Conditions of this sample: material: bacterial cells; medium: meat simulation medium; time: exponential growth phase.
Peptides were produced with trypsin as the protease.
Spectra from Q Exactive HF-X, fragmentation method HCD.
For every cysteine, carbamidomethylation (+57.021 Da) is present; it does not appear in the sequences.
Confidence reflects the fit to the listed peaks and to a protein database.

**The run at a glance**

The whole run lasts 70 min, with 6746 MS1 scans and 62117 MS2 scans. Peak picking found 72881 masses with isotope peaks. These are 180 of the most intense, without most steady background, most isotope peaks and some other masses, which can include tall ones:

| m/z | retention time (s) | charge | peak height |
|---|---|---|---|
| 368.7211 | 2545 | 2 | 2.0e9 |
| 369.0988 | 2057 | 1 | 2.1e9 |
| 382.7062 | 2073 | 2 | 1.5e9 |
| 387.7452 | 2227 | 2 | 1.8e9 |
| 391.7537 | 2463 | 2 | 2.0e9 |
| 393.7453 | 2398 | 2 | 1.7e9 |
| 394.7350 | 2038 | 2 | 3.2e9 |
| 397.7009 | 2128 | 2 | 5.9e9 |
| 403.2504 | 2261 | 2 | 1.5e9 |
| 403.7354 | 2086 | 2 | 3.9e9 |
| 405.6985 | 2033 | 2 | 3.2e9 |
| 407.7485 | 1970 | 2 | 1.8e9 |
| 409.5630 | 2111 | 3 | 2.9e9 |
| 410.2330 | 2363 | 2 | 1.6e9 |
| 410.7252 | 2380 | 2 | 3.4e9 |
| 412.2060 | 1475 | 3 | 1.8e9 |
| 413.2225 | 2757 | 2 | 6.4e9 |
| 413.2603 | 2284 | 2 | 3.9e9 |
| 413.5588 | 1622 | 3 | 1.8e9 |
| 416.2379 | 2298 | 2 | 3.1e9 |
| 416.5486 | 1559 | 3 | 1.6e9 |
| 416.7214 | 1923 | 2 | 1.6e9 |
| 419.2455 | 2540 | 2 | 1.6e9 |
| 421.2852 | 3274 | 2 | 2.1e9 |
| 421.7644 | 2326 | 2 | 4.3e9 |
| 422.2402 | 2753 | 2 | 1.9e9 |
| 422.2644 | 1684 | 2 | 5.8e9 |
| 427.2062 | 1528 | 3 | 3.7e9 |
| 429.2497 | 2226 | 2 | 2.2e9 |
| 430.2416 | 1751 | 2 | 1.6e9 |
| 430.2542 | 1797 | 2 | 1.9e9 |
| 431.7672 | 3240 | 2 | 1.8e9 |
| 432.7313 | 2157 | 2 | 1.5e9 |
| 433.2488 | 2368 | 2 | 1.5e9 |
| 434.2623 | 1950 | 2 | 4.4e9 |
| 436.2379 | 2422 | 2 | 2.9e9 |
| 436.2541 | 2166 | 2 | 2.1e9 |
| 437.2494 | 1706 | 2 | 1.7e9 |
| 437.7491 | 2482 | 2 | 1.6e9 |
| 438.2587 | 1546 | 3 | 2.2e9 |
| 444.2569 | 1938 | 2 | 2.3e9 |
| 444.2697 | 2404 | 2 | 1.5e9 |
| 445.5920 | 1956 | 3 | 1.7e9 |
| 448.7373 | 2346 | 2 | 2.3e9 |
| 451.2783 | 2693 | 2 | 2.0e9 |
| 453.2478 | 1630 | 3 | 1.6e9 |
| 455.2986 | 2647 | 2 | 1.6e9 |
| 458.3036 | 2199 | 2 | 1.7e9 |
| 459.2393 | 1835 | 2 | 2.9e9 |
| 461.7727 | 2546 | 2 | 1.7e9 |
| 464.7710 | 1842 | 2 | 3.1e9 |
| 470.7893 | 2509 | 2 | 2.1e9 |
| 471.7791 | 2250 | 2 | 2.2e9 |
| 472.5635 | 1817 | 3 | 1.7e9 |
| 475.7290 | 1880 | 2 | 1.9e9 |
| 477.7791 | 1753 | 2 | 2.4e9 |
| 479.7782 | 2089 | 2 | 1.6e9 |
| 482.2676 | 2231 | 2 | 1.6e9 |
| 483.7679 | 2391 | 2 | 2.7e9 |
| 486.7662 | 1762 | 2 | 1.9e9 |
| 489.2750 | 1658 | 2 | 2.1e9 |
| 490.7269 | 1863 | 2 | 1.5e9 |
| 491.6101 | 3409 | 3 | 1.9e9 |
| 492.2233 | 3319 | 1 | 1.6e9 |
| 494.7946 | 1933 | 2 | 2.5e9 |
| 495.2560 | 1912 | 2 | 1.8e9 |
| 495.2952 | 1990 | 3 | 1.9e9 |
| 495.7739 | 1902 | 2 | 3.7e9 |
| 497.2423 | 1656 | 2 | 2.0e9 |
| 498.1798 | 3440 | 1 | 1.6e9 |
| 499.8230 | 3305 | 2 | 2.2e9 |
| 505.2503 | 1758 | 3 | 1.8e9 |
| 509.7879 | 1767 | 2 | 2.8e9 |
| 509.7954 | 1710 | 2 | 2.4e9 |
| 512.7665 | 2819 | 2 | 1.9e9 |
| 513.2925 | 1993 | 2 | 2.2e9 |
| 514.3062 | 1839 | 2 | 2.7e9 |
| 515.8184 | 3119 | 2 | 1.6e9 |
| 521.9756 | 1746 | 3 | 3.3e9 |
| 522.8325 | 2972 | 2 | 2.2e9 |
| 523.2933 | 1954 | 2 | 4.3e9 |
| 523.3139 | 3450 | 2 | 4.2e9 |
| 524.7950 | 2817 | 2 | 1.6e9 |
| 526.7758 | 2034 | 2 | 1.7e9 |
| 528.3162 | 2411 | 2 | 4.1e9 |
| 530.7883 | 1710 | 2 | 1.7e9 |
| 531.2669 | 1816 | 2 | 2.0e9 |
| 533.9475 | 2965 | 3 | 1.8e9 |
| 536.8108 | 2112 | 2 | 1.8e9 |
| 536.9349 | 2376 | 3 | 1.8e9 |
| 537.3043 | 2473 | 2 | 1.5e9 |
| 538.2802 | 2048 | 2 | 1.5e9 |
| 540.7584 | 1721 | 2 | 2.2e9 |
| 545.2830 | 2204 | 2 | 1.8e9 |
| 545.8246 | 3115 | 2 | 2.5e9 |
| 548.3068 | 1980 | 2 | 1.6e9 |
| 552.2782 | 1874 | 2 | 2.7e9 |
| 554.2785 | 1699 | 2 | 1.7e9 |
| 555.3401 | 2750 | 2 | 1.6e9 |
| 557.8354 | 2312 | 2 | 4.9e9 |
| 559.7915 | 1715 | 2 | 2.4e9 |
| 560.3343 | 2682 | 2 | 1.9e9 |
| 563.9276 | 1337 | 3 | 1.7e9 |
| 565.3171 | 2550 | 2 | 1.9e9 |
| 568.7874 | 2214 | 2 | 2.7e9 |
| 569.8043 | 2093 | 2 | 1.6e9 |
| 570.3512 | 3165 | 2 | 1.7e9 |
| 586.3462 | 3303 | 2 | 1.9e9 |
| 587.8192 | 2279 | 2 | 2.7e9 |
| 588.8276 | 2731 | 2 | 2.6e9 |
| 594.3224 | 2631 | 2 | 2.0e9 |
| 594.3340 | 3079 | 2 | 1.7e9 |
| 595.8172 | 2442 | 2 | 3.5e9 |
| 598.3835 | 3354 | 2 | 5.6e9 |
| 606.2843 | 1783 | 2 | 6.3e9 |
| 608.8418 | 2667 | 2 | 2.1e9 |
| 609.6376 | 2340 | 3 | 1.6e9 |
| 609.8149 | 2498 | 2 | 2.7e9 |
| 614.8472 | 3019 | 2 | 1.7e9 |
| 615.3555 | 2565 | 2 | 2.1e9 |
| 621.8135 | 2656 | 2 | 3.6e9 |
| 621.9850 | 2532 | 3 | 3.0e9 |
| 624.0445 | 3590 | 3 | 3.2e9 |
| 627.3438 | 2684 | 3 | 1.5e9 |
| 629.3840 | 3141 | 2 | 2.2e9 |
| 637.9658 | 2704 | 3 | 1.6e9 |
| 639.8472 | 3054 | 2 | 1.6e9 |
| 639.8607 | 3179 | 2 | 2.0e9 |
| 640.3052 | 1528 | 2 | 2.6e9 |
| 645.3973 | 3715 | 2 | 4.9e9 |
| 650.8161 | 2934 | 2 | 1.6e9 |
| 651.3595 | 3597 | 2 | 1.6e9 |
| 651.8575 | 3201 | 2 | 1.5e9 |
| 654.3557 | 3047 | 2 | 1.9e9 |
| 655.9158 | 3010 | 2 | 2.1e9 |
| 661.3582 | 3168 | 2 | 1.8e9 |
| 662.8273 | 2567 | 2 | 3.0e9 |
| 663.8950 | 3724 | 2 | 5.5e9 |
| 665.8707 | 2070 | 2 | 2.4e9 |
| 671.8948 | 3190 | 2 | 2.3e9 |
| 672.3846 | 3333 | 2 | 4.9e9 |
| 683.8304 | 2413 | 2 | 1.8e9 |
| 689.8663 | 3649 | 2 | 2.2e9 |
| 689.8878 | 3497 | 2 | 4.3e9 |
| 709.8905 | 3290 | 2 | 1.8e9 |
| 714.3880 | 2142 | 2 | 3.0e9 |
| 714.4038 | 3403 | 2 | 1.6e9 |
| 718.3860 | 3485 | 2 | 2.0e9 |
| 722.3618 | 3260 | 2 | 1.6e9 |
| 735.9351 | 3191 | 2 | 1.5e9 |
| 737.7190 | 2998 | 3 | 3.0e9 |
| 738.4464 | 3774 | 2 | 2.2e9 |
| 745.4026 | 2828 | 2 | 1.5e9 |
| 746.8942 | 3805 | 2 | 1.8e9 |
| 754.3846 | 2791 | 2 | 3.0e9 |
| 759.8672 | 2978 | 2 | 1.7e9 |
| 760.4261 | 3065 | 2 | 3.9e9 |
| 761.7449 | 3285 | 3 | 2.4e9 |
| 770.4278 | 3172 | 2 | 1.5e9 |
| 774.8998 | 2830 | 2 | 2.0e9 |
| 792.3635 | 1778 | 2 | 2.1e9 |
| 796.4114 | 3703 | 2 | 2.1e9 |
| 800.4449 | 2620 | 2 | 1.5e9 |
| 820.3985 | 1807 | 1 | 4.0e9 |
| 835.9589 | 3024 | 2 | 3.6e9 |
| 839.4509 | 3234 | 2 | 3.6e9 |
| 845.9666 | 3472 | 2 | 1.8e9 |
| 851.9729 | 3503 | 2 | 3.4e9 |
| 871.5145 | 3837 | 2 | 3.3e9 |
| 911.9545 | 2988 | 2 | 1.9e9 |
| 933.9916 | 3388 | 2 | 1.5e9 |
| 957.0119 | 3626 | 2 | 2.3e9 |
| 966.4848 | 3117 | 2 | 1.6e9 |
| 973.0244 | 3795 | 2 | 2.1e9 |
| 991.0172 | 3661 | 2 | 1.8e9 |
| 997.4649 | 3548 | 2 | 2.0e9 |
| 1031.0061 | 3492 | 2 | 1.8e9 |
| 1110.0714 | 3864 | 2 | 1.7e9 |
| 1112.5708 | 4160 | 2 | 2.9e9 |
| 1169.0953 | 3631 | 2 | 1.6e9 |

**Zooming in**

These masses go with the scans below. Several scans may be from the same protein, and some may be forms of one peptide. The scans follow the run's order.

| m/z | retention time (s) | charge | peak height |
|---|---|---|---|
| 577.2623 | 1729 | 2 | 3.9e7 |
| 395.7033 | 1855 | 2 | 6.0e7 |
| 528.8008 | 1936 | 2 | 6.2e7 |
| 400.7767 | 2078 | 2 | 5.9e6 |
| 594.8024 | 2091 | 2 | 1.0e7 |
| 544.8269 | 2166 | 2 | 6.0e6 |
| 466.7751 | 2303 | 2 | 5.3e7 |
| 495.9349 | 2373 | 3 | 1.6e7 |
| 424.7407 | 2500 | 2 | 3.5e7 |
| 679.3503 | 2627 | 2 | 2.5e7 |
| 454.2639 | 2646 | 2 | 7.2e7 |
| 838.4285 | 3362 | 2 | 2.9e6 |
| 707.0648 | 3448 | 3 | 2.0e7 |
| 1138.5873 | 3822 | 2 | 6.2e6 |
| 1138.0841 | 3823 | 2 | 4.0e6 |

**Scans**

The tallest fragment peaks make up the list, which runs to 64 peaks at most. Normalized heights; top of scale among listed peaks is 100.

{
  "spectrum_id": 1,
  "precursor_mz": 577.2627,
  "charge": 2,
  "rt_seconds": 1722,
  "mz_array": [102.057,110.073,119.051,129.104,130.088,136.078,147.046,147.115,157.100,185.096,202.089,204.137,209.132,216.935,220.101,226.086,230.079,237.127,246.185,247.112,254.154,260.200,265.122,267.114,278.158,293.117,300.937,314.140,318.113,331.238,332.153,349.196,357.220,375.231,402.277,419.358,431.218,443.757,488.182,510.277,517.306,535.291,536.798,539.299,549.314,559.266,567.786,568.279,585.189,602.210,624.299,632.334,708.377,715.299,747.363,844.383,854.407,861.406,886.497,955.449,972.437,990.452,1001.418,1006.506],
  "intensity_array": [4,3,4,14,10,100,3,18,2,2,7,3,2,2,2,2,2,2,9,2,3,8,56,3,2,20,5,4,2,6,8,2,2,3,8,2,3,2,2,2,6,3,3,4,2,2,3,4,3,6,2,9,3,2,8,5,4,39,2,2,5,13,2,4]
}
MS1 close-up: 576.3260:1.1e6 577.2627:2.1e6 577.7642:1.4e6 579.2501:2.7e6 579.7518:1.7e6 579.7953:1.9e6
Call: YENDDDAALK (almost certain)
Source protein: ABC transporter ATP-binding protein/permease (MX635_11705, A0AAW8RHD1)
Labelled peaks:
| m/z | ion |
|---|---|
| 136.078 | immonium Y |
| 265.122 | a2 |
| 861.406 | y8 |
| 293.117 | b2 |
| 147.115 | y1 |
| 129.104 | y1-H2O |
| 990.452 | y9 |
| 130.088 | y1-NH3 |
| 632.334 | y6 |
| 402.277 | y4 |
| 747.363 | y7 |
| 260.200 | y2 |
| 331.238 | y3 |
| 517.306 | y5 |
| 844.383 | y8-NH3 |
| 972.437 | y9-H2O |
| 102.057 | immonium E |
| 230.079 | int ND |

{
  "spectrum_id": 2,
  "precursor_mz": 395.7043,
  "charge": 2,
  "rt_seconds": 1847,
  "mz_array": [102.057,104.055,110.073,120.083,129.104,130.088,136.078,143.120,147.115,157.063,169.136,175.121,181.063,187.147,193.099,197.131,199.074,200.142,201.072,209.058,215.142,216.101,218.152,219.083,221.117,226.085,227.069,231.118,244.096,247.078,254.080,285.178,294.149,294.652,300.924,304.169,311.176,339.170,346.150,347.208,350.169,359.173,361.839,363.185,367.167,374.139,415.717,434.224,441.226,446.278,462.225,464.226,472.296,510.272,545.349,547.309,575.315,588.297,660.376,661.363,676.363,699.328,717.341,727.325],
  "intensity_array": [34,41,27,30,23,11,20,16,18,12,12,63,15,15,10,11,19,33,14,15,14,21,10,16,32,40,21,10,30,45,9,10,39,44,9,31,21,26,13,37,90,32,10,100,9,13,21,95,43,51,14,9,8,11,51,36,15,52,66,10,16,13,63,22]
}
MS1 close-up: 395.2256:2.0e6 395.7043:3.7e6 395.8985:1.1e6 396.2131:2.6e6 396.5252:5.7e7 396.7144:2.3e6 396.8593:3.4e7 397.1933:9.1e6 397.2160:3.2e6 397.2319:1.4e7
Call: ENLAGMR (more likely than not)
Source protein: ABC transporter ATP-binding protein/permease (MX635_11705, A0AAW8RHD1), if the peptide is right
Labelled peaks:
| m/z | ion |
|---|---|
| 363.185 | y3 |
| 434.224 | y4 |
| 175.121 | y1 |
| 104.055 | immonium M |
| 226.085 | b2-H2O |
| 547.309 | y5 |
| 102.057 | a1 |
| 244.096 | b2 |
| 339.170 | b3-H2O |
| 227.069 | b2-NH3 |
| 216.101 | a2 |

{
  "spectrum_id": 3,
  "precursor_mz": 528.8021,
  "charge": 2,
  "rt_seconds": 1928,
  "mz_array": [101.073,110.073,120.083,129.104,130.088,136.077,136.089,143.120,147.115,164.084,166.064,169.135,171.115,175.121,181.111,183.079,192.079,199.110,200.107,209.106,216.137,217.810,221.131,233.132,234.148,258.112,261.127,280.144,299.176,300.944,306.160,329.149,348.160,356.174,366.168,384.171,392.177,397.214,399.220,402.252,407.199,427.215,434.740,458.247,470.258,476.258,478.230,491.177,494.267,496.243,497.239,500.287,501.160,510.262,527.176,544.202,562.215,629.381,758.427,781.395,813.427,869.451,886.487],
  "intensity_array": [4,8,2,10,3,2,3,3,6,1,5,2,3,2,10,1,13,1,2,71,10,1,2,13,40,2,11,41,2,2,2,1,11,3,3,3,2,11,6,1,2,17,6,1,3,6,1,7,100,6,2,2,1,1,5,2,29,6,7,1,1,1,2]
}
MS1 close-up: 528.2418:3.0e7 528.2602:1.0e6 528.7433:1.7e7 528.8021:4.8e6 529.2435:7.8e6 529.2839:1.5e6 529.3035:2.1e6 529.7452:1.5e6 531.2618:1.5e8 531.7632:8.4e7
Call: VAQEVGANLR (highly likely)
Source protein: ABC transporter ATP-binding protein/permease (MX635_11705, A0AAW8RHD1)
Labelled peaks:
| m/z | ion |
|---|---|
| 758.427 | y7 |
| 629.381 | y6 |
| 434.740 | y8-H2O++ |
| 101.073 | immonium Q |
| 171.115 | b2 |
| 470.258 | y9-H2O++ |
| 143.120 | a2 |
| 886.487 | y8 |
| 175.121 | y1 |
| 299.176 | b3 |
| 510.262 | b5-NH3 |
| 402.252 | y3 |

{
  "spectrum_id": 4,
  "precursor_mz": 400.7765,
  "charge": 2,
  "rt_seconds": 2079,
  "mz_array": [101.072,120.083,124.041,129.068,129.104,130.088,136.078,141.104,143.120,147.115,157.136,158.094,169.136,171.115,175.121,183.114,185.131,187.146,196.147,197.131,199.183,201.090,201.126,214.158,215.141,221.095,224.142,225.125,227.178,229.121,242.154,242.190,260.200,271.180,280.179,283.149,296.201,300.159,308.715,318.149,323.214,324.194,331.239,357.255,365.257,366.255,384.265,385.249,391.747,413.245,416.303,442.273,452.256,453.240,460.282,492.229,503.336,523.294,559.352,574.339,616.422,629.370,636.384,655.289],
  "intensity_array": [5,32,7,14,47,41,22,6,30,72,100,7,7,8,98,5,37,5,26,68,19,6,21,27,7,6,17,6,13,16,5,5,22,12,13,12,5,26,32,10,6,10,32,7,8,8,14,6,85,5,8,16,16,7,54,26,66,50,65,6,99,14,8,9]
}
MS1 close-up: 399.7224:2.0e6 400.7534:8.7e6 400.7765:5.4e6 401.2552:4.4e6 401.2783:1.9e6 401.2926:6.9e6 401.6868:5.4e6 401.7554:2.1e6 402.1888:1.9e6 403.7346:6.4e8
Call: AIISLKR (highly likely)
Source protein: ABC transporter ATP-binding protein/permease (MX635_11705, A0AAW8RHD1)
Labelled peaks:
| m/z | ion |
|---|---|
| 157.136 | a2 |
| 616.422 | y5 |
| 175.121 | y1 |
| 503.336 | y4 |
| 185.131 | b2 |
| 308.715 | y5++ |
| 416.303 | y3 |
| 365.257 | y6++ |
| 357.255 | a4 |
| 158.094 | y1-NH3 |
| 385.249 | b4 |

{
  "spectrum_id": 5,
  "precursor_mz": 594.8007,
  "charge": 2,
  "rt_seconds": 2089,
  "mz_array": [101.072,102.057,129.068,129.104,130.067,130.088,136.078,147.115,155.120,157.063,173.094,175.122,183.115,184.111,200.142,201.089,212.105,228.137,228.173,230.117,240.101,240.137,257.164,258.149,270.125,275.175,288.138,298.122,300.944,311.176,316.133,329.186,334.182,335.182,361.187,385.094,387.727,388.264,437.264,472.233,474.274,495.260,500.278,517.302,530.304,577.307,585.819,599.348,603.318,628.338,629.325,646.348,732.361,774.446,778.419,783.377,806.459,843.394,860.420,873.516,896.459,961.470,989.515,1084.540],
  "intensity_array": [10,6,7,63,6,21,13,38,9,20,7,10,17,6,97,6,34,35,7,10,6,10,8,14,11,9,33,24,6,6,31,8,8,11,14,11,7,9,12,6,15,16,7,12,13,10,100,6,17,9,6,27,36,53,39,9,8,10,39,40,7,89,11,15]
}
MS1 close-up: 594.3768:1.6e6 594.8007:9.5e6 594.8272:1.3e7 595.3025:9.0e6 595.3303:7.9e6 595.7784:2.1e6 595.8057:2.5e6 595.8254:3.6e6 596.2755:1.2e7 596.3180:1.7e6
Call: NLTQEELGER (highly likely)
Source protein: XRE family transcriptional regulator (CKN69_06905, A0A2R8A3K9)
Labelled peaks:
| m/z | ion |
|---|---|
| 200.142 | a2 |
| 961.470 | y8 |
| 860.420 | y7 |
| 732.361 | y6 |
| 228.137 | b2 |
| 603.318 | y5 |
| 474.274 | y4 |
| 361.187 | y3 |
| 175.122 | y1 |
| 101.072 | immonium Q |
| 843.394 | y7-NH3 |
| 329.186 | b3 |
| 102.057 | immonium E |
| 472.233 | y8-H2O++ |
| 311.176 | b3-H2O |
Looks chimeric with: EWVKEELQK/2 at m/z 594.82, with y1 147.115, y2 275.175, b2 316.133, y3 388.264, y4 517.302, y5 646.348, y6 774.446, y7 873.516

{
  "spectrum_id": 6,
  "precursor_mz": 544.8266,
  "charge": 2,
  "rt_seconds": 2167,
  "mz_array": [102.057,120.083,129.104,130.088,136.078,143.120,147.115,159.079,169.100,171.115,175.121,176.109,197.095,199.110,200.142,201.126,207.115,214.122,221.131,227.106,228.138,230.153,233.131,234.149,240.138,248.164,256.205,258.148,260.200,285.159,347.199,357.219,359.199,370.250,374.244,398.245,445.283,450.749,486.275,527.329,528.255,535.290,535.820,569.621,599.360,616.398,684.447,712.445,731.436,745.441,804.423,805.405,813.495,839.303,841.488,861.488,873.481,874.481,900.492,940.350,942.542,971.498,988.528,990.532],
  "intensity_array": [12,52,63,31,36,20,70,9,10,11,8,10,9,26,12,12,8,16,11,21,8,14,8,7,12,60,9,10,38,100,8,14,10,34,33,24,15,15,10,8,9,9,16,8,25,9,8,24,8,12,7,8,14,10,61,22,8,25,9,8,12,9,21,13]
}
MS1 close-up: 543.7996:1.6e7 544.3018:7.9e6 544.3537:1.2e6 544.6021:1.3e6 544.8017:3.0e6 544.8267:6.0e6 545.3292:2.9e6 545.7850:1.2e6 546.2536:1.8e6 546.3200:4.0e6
Call: RISEILETK (highly likely)
Source protein: ABC transporter ATP-binding protein/permease (MX635_11705, A0AAW8RHD1)
Labelled peaks:
| m/z | ion |
|---|---|
| 147.115 | y1 |
| 129.104 | y1-H2O |
| 841.488 | b7 |
| 248.164 | y2 |
| 130.088 | y1-NH3 |
| 599.360 | b5 |
| 712.445 | b6 |
| 535.820 | p-H2O++ |
| 230.153 | y2-H2O |
| 813.495 | a7 |
| 102.057 | immonium E |
| 942.542 | b8 |
| 486.275 | b4 |
| 359.199 | y3-H2O |
| 684.447 | a6 |

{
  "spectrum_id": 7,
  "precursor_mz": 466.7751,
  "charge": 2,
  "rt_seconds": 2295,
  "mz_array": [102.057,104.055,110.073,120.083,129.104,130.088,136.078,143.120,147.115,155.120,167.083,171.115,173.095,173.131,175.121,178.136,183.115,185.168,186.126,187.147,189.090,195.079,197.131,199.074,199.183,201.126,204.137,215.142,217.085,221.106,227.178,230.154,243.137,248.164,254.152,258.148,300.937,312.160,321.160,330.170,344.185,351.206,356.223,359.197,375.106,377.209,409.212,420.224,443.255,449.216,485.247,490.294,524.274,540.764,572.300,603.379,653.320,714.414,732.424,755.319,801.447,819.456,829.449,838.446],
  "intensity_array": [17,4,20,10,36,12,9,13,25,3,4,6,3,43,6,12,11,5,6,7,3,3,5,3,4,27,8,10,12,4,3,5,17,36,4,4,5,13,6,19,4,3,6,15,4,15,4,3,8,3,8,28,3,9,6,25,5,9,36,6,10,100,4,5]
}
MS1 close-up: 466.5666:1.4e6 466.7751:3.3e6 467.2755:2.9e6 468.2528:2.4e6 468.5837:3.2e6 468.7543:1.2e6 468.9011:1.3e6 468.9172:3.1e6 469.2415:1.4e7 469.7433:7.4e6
Compared with scan 6, the neutral mass is about 156.10 Da lighter. Shared peaks include that scan's y1 and y2. Shifted by that mass: scan 6's b4 to 330.170 (b3 here), b5 to 443.255 (b4 here).
Call: ISEILETK (almost certain)
Source protein: ABC transporter ATP-binding protein/permease (MX635_11705, A0AAW8RHD1)
Labelled peaks:
| m/z | ion |
|---|---|
| 819.456 | y7 |
| 173.131 | a2 |
| 129.104 | y1-H2O |
| 732.424 | y6 |
| 248.164 | y2 |
| 490.294 | y4 |
| 201.126 | b2 |
| 147.115 | y1 |
| 603.379 | y5 |
| 330.170 | b3 |
| 102.057 | immonium E |
| 243.137 | int EI |
| 359.197 | y3-H2O |
| 377.209 | y3 |
| 312.160 | b3-H2O |
| 130.088 | y1-NH3 |
| 217.085 | int SE |
| 183.115 | b2-H2O |
| 801.447 | y7-H2O |
| 215.142 | int EI-CO |
| 714.414 | y6-H2O |
| 443.255 | b4 |
| 356.223 | int EIL |
| 230.154 | y2-H2O |
| 344.185 | int LET |
| 199.183 | int IL-CO |
| 227.178 | int IL |
| 189.090 | int SE-CO |
| 199.074 | int SE-H2O |

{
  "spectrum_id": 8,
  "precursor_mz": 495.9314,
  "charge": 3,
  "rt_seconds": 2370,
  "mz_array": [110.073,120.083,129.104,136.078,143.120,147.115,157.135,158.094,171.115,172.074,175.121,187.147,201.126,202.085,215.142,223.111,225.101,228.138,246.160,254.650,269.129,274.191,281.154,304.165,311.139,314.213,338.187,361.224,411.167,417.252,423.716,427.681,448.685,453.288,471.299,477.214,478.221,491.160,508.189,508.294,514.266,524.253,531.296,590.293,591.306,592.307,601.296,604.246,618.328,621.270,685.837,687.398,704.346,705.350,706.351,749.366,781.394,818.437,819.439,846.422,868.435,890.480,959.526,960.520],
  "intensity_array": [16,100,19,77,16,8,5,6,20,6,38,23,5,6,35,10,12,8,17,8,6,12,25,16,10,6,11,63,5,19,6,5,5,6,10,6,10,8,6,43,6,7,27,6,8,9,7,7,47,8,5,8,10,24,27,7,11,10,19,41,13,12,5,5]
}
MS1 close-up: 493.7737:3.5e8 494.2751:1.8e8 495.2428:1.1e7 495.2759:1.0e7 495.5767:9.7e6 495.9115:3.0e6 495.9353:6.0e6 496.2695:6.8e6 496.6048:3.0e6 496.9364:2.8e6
Call: KIQTFSYSNIER (highly likely)
Source protein: ABC transporter ATP-binding protein/permease (MX635_11705, A0AAW8RHD1)
Labelled peaks:
| m/z | ion |
|---|---|
| 120.083 | immonium F |
| 136.078 | immonium Y |
| 618.328 | y5 |
| 175.121 | y1 |
| 531.296 | y4 |
| 417.252 | y3 |
| 304.165 | y2 |
| 868.435 | y7 |
| 781.394 | y6 |
| 471.299 | b4 |
| 687.398 | b6-H2O |
| 514.266 | y4-NH3 |
| 453.288 | b4-H2O |
| 158.094 | y1-NH3 |

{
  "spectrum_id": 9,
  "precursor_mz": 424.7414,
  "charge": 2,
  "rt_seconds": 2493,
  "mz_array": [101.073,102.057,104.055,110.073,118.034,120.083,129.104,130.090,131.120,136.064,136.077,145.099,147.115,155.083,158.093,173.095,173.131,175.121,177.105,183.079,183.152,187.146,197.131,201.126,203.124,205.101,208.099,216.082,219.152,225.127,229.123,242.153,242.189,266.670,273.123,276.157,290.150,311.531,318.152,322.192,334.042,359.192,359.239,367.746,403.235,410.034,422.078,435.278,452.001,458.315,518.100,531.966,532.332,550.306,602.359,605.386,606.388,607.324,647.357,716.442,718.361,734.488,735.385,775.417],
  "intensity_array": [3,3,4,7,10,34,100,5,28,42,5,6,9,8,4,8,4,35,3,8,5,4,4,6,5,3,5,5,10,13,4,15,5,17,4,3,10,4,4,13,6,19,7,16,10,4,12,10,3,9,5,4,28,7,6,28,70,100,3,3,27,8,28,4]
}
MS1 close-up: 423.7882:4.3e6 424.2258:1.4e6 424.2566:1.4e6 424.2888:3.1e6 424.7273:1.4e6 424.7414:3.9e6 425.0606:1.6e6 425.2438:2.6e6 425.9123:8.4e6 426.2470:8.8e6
Call: IQGFLDR (almost certain)
Source protein: ABC transporter ATP-binding protein/permease (MX635_11705, A0AAW8RHD1)
Labelled peaks:
| m/z | ion |
|---|---|
| 607.324 | y5 |
| 175.121 | y1 |
| 120.083 | immonium F |
| 735.385 | y6 |
| 718.361 | y6-NH3 |
| 359.192 | y6-H2O++ |
| 242.153 | b2 |
| 225.127 | b2-NH3 |
| 290.150 | y2 |
| 403.235 | y3 |
| 550.306 | y4 |
| 273.123 | y2-NH3 |
| 158.093 | y1-NH3 |
| 101.073 | immonium Q |

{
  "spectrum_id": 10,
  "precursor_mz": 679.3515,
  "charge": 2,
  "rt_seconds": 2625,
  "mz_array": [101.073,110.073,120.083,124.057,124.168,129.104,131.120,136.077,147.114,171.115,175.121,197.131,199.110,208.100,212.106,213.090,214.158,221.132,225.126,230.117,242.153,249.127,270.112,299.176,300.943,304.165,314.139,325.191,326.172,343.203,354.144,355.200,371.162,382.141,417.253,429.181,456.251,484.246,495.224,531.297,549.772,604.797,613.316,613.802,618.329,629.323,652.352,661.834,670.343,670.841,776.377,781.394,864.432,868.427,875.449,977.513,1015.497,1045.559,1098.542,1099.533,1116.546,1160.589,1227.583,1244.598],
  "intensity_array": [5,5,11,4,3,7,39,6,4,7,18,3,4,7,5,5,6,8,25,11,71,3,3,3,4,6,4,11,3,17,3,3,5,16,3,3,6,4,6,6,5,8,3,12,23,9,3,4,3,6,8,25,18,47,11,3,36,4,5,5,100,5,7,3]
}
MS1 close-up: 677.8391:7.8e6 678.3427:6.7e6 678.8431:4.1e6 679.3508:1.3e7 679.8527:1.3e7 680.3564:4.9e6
Relative to scan 8, the neutral mass is about 128.08 Da lighter. Recurring here: scan 8's y1, y2, y3, y4, y5, y6 and y7.
Call: IQTFSYSNIER (almost certain)
Source protein: ABC transporter ATP-binding protein/permease (MX635_11705, A0AAW8RHD1)
Labelled peaks:
| m/z | ion |
|---|---|
| 1116.546 | y9 |
| 242.153 | b2 |
| 868.427 | y7 |
| 1015.497 | y8 |
| 225.126 | b2-NH3 |
| 781.394 | y6 |
| 618.329 | y5 |
| 175.121 | y1 |
| 343.203 | b3 |
| 613.802 | y10-H2O++ |
| 325.191 | b3-H2O |
| 230.117 | int QT |
| 120.083 | immonium F |
| 221.132 | int TF-CO |
| 1227.583 | y10-NH3 |
| 531.297 | y4 |
| 214.158 | a2 |
| 136.077 | immonium Y |
| 304.165 | y2 |
| 670.841 | p-NH3++ |
| 212.106 | int QT-H2O |
| 1098.542 | y9-H2O |
| 101.073 | immonium Q |
| 549.772 | y9-H2O++ |
| 249.127 | int TF |
| 670.343 | p-H2O++ |
| 1244.598 | y10 |
| 326.172 | b3-NH3 |
| 417.253 | y3 |

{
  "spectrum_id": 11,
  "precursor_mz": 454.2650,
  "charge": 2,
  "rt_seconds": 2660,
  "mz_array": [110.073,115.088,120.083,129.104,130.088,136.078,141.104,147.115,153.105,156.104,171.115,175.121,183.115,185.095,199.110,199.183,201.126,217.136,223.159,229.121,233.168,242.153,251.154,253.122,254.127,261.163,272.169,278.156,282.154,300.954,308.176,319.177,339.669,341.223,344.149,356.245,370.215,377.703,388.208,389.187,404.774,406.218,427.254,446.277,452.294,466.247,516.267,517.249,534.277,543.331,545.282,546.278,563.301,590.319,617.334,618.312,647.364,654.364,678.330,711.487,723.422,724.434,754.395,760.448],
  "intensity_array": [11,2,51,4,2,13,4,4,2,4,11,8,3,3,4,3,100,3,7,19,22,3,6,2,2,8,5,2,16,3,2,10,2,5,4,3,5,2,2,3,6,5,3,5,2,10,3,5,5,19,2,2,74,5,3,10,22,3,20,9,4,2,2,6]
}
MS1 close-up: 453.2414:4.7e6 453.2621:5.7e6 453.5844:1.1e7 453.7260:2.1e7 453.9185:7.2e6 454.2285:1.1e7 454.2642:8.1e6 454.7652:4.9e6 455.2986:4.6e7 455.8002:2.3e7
Call: FLIQQMK (almost certain)
Source protein: ABC transporter ATP-binding protein/permease (MX635_11705, A0AAW8RHD1)
Labelled peaks:
| m/z | ion |
|---|---|
| 120.083 | immonium F |
| 233.168 | a2 |
| 647.364 | y5 |
| 261.163 | b2 |
| 760.448 | y6 |
| 534.277 | y4 |
| 406.218 | y3 |
| 517.249 | y4-NH3 |
| 370.215 | int IQQ |
| 147.115 | y1 |
| 129.104 | y1-H2O |
| 516.267 | y4-H2O |
| 389.187 | y3-NH3 |
| 388.208 | y3-H2O |
| 130.088 | y1-NH3 |
| 278.156 | y2 |

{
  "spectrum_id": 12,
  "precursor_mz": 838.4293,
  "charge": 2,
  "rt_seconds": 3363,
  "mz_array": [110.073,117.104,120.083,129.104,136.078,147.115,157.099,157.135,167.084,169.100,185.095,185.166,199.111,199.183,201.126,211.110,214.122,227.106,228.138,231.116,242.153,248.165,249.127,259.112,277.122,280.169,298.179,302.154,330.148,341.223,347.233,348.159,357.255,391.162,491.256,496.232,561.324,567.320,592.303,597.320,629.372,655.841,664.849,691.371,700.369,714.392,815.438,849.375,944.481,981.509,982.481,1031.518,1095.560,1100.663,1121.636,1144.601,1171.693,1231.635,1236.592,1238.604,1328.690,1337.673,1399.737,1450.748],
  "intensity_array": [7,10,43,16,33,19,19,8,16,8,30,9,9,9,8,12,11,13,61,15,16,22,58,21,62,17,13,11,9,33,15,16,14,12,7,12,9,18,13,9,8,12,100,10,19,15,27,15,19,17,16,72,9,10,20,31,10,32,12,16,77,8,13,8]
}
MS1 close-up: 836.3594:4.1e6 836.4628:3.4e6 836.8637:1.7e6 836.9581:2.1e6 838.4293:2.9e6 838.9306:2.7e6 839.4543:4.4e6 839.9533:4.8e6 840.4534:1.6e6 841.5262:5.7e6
Call: EFAPSLSETFGYVTK (almost certain)
Source protein: XRE family transcriptional regulator (CKN69_06905, A0A2R8A3K9)
Labelled peaks:
| m/z | ion |
|---|---|
| 664.849 | y12++ |
| 1328.690 | y12 |
| 1031.518 | y9 |
| 277.122 | b2 |
| 249.127 | a2 |
| 120.083 | immonium F |
| 136.078 | immonium Y |
| 1231.635 | y11 |
| 1144.601 | y10 |
| 185.095 | int PS |
| 815.438 | y7 |
| 248.165 | y2 |
| 259.112 | b2-H2O |
| 157.099 | int PS-CO |
| 700.369 | y13++ |
| 147.115 | y1 |
| 944.481 | y8 |
| 567.320 | y5 |
| 280.169 | int PSL-H2O |
| 348.159 | b3 |
| 129.104 | y1-H2O |
| 167.084 | int PS-H2O |
| 714.392 | y6 |
| 347.233 | y3 |
| 1399.737 | y13 |
| 298.179 | int PSL |
| 655.841 | y12-H2O++ |
| 330.148 | b3-H2O |
| 201.126 | int SL |
| 169.100 | int AP |

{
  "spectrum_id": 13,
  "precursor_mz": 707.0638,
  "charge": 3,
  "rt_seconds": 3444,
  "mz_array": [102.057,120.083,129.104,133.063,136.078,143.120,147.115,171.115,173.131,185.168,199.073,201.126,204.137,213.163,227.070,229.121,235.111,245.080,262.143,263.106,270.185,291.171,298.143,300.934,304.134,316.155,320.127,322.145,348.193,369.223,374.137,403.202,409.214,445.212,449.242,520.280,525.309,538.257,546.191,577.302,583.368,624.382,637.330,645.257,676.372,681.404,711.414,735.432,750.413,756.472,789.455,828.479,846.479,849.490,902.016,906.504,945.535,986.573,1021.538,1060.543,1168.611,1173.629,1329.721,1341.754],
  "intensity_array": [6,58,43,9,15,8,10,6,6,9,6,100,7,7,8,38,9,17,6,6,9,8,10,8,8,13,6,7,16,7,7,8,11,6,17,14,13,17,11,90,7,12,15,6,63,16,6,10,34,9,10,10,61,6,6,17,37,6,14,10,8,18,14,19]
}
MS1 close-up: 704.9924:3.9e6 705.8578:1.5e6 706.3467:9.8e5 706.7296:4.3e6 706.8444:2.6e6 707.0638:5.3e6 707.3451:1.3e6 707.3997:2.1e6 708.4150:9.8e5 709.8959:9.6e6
Call: DISFSVKPGELVGIVGATGSGK selected as M+1 (almost certain)
Source protein: ABC transporter ATP-binding protein/permease (MX635_11705, A0AAW8RHD1)
Labelled peaks:
| m/z | ion |
|---|---|
| 201.126 | a2 |
| 577.302 | y7 |
| 676.372 | y8 |
| 846.479 | y10 |
| 120.083 | immonium F |
| 129.104 | y1-H2O |
| 229.121 | b2 |
| 1341.754 | y15 |
| 1173.629 | b11 |
| 449.242 | y5 |
| 348.193 | y4 |
| 520.280 | y6 |
| 1329.721 | b13 |
| 316.155 | b3 |
| 1060.543 | b10 |
| 298.143 | b3-H2O |
| 147.115 | y1 |
| 828.479 | y18++ |
| 735.432 | y16++ |
| 789.455 | y9 |
| 235.111 | int SF |
| 270.185 | int LVG |
| 185.168 | int LV-CO |
| 143.120 | int GI-CO |
| 291.171 | y3 |
| 304.134 | int SFS-H2O |
| 204.137 | y2 |
| 213.163 | int LV |
| 322.145 | int SFS |
| 171.115 | int GI |
| 902.016 | y19++ |
| 102.057 | immonium E |
| 445.212 | b4-H2O |

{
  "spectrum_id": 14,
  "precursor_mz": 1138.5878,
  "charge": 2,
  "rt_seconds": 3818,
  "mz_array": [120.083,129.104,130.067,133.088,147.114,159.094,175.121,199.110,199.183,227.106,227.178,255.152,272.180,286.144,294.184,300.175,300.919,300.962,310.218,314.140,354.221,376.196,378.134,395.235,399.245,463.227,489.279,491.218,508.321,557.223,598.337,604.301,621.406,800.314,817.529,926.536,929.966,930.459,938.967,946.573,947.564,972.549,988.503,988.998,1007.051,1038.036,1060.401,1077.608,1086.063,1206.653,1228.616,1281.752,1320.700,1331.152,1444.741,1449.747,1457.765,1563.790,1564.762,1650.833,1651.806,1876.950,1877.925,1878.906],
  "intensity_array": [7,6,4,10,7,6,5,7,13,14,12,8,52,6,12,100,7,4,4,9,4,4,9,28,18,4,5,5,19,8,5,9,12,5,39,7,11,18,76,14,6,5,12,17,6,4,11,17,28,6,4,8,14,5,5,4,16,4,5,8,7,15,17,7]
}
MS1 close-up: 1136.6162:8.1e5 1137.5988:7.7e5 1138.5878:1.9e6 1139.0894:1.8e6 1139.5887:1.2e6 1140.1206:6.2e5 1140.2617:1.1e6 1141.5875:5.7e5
Call: WLVPESNENEMEPVLLTFK selected as M+1 (almost certain)
Source protein: XRE family transcriptional regulator (CKN69_06905, A0A2R8A3K9)
Labelled peaks:
| m/z | ion |
|---|---|
| 300.175 | b2 |
| 938.967 | y16++ |
| 272.180 | a2 |
| 817.529 | y7 |
| 395.235 | y3 |
| 508.321 | y4 |
| 399.245 | b3 |
| 930.459 | y16-NH3++ |
| 988.998 | y17++ isotope |
| 1077.608 | y9 |
| 1320.700 | y11 |
| 227.106 | int PE |
| 946.573 | y8 |
| 199.183 | int LL-CO |
| 621.406 | y5 |
| 988.503 | y17++ |
| 227.178 | int LL |
| 294.184 | y2 |
| 929.966 | y16-H2O++ |
| 314.140 | int PES |
| 1650.833 | y14 |
| 120.083 | immonium F |
| 199.110 | int PE-CO |
| 147.114 | y1 |
| 159.094 | immonium W |
| 1206.653 | y10 |
| 129.104 | y1-H2O |
| 1563.790 | y13 |
| 310.218 | int LVP |
| 1449.747 | y12 |

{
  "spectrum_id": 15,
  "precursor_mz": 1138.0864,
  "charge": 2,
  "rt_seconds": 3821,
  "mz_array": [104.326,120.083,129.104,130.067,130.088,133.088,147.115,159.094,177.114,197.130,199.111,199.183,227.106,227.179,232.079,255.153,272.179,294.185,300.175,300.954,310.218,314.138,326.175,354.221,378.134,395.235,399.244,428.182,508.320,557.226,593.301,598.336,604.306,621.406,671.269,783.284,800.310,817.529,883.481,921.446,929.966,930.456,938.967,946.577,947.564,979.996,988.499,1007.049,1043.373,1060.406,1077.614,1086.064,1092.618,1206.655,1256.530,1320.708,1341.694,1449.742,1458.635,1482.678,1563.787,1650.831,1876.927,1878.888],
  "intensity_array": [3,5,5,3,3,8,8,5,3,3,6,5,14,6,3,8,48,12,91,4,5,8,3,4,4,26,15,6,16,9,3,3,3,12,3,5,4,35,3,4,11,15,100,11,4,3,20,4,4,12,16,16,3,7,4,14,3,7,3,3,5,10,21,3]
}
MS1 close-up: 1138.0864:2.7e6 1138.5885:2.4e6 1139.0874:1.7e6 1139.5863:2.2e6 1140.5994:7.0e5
Call: WLVPESNENEMEPVLLTFK (almost certain)
Source protein: XRE family transcriptional regulator (CKN69_06905, A0A2R8A3K9)
Labelled peaks:
| m/z | ion |
|---|---|
| 938.967 | y16++ |
| 300.175 | b2 |
| 272.179 | a2 |
| 817.529 | y7 |
| 395.235 | y3 |
| 1876.927 | y16 |
| 988.499 | y17++ |
| 1077.614 | y9 |
| 508.320 | y4 |
| 930.456 | y16-NH3++ |
| 399.244 | b3 |
| 227.106 | int PE |
| 1320.708 | y11 |
| 294.185 | y2 |
| 621.406 | y5 |
| 946.577 | y8 |
| 929.966 | y16-H2O++ |
| 1650.831 | y14 |
| 557.226 | int PESNE |
| 147.115 | y1 |
| 314.138 | int PES |
| 1206.655 | y10 |
| 1449.742 | y12 |
| 199.111 | int PE-CO |
| 428.182 | int PESN |
| 227.179 | int LL |
| 129.104 | y1-H2O |
| 199.183 | int LL-CO |
| 310.218 | int LVP |
| 1563.787 | y13 |
| 159.094 | immonium W |
| 120.083 | immonium F |
| 1458.635 | b12 |
| 979.996 | y17-NH3++ |
| 197.130 | int VP |
| 671.269 | int PESNEN |
| 326.175 | int VPE |
| 130.088 | y1-NH3 |

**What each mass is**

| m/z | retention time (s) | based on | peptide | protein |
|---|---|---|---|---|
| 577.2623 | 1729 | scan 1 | YENDDDAALK | ABC transporter ATP-binding protein/permease (A0AAW8RHD1) |
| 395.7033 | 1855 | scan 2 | ENLAGMR (uncertain) | ABC transporter ATP-binding protein/permease (A0AAW8RHD1), if the peptide is right |
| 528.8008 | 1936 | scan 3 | VAQEVGANLR | ABC transporter ATP-binding protein/permease (A0AAW8RHD1) |
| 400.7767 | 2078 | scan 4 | AIISLKR | ABC transporter ATP-binding protein/permease (A0AAW8RHD1) |
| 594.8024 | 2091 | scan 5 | NLTQEELGER | XRE family transcriptional regulator (A0A2R8A3K9) |
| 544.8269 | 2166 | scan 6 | RISEILETK | ABC transporter ATP-binding protein/permease (A0AAW8RHD1) |
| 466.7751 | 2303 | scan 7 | ISEILETK | ABC transporter ATP-binding protein/permease (A0AAW8RHD1) |
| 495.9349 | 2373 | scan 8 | KIQTFSYSNIER | ABC transporter ATP-binding protein/permease (A0AAW8RHD1) |
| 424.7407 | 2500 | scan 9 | IQGFLDR | ABC transporter ATP-binding protein/permease (A0AAW8RHD1) |
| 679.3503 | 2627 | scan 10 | IQTFSYSNIER | ABC transporter ATP-binding protein/permease (A0AAW8RHD1) |
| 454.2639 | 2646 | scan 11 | FLIQQMK | ABC transporter ATP-binding protein/permease (A0AAW8RHD1) |
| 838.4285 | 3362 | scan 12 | EFAPSLSETFGYVTK | XRE family transcriptional regulator (A0A2R8A3K9) |
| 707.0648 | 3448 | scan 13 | DISFSVKPGELVGIVGATGSGK selected as M+1 | ABC transporter ATP-binding protein/permease (A0AAW8RHD1) |
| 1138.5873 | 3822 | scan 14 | WLVPESNENEMEPVLLTFK selected as M+1 | XRE family transcriptional regulator (A0A2R8A3K9) |
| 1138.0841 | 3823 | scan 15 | WLVPESNENEMEPVLLTFK | XRE family transcriptional regulator (A0A2R8A3K9) |

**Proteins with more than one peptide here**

- Scans 1, 3, 4, 6, 7, 8, 9, 10, 11 and 13: 10 peptides of ABC transporter ATP-binding protein/permease (MX635_11705, A0AAW8RHD1). These scans cover residues 3-9, 79-88, 94-105, 183-189, 298-312 and 339-370 of its 575 residues. Scan 2 may belong here too.
- Scans 5, 12, 14 and 15: 3 peptides of XRE family transcriptional regulator (CKN69_06905, A0A2R8A3K9). These scans cover residues 15-24, 92-110 and 117-131 of its 180 residues.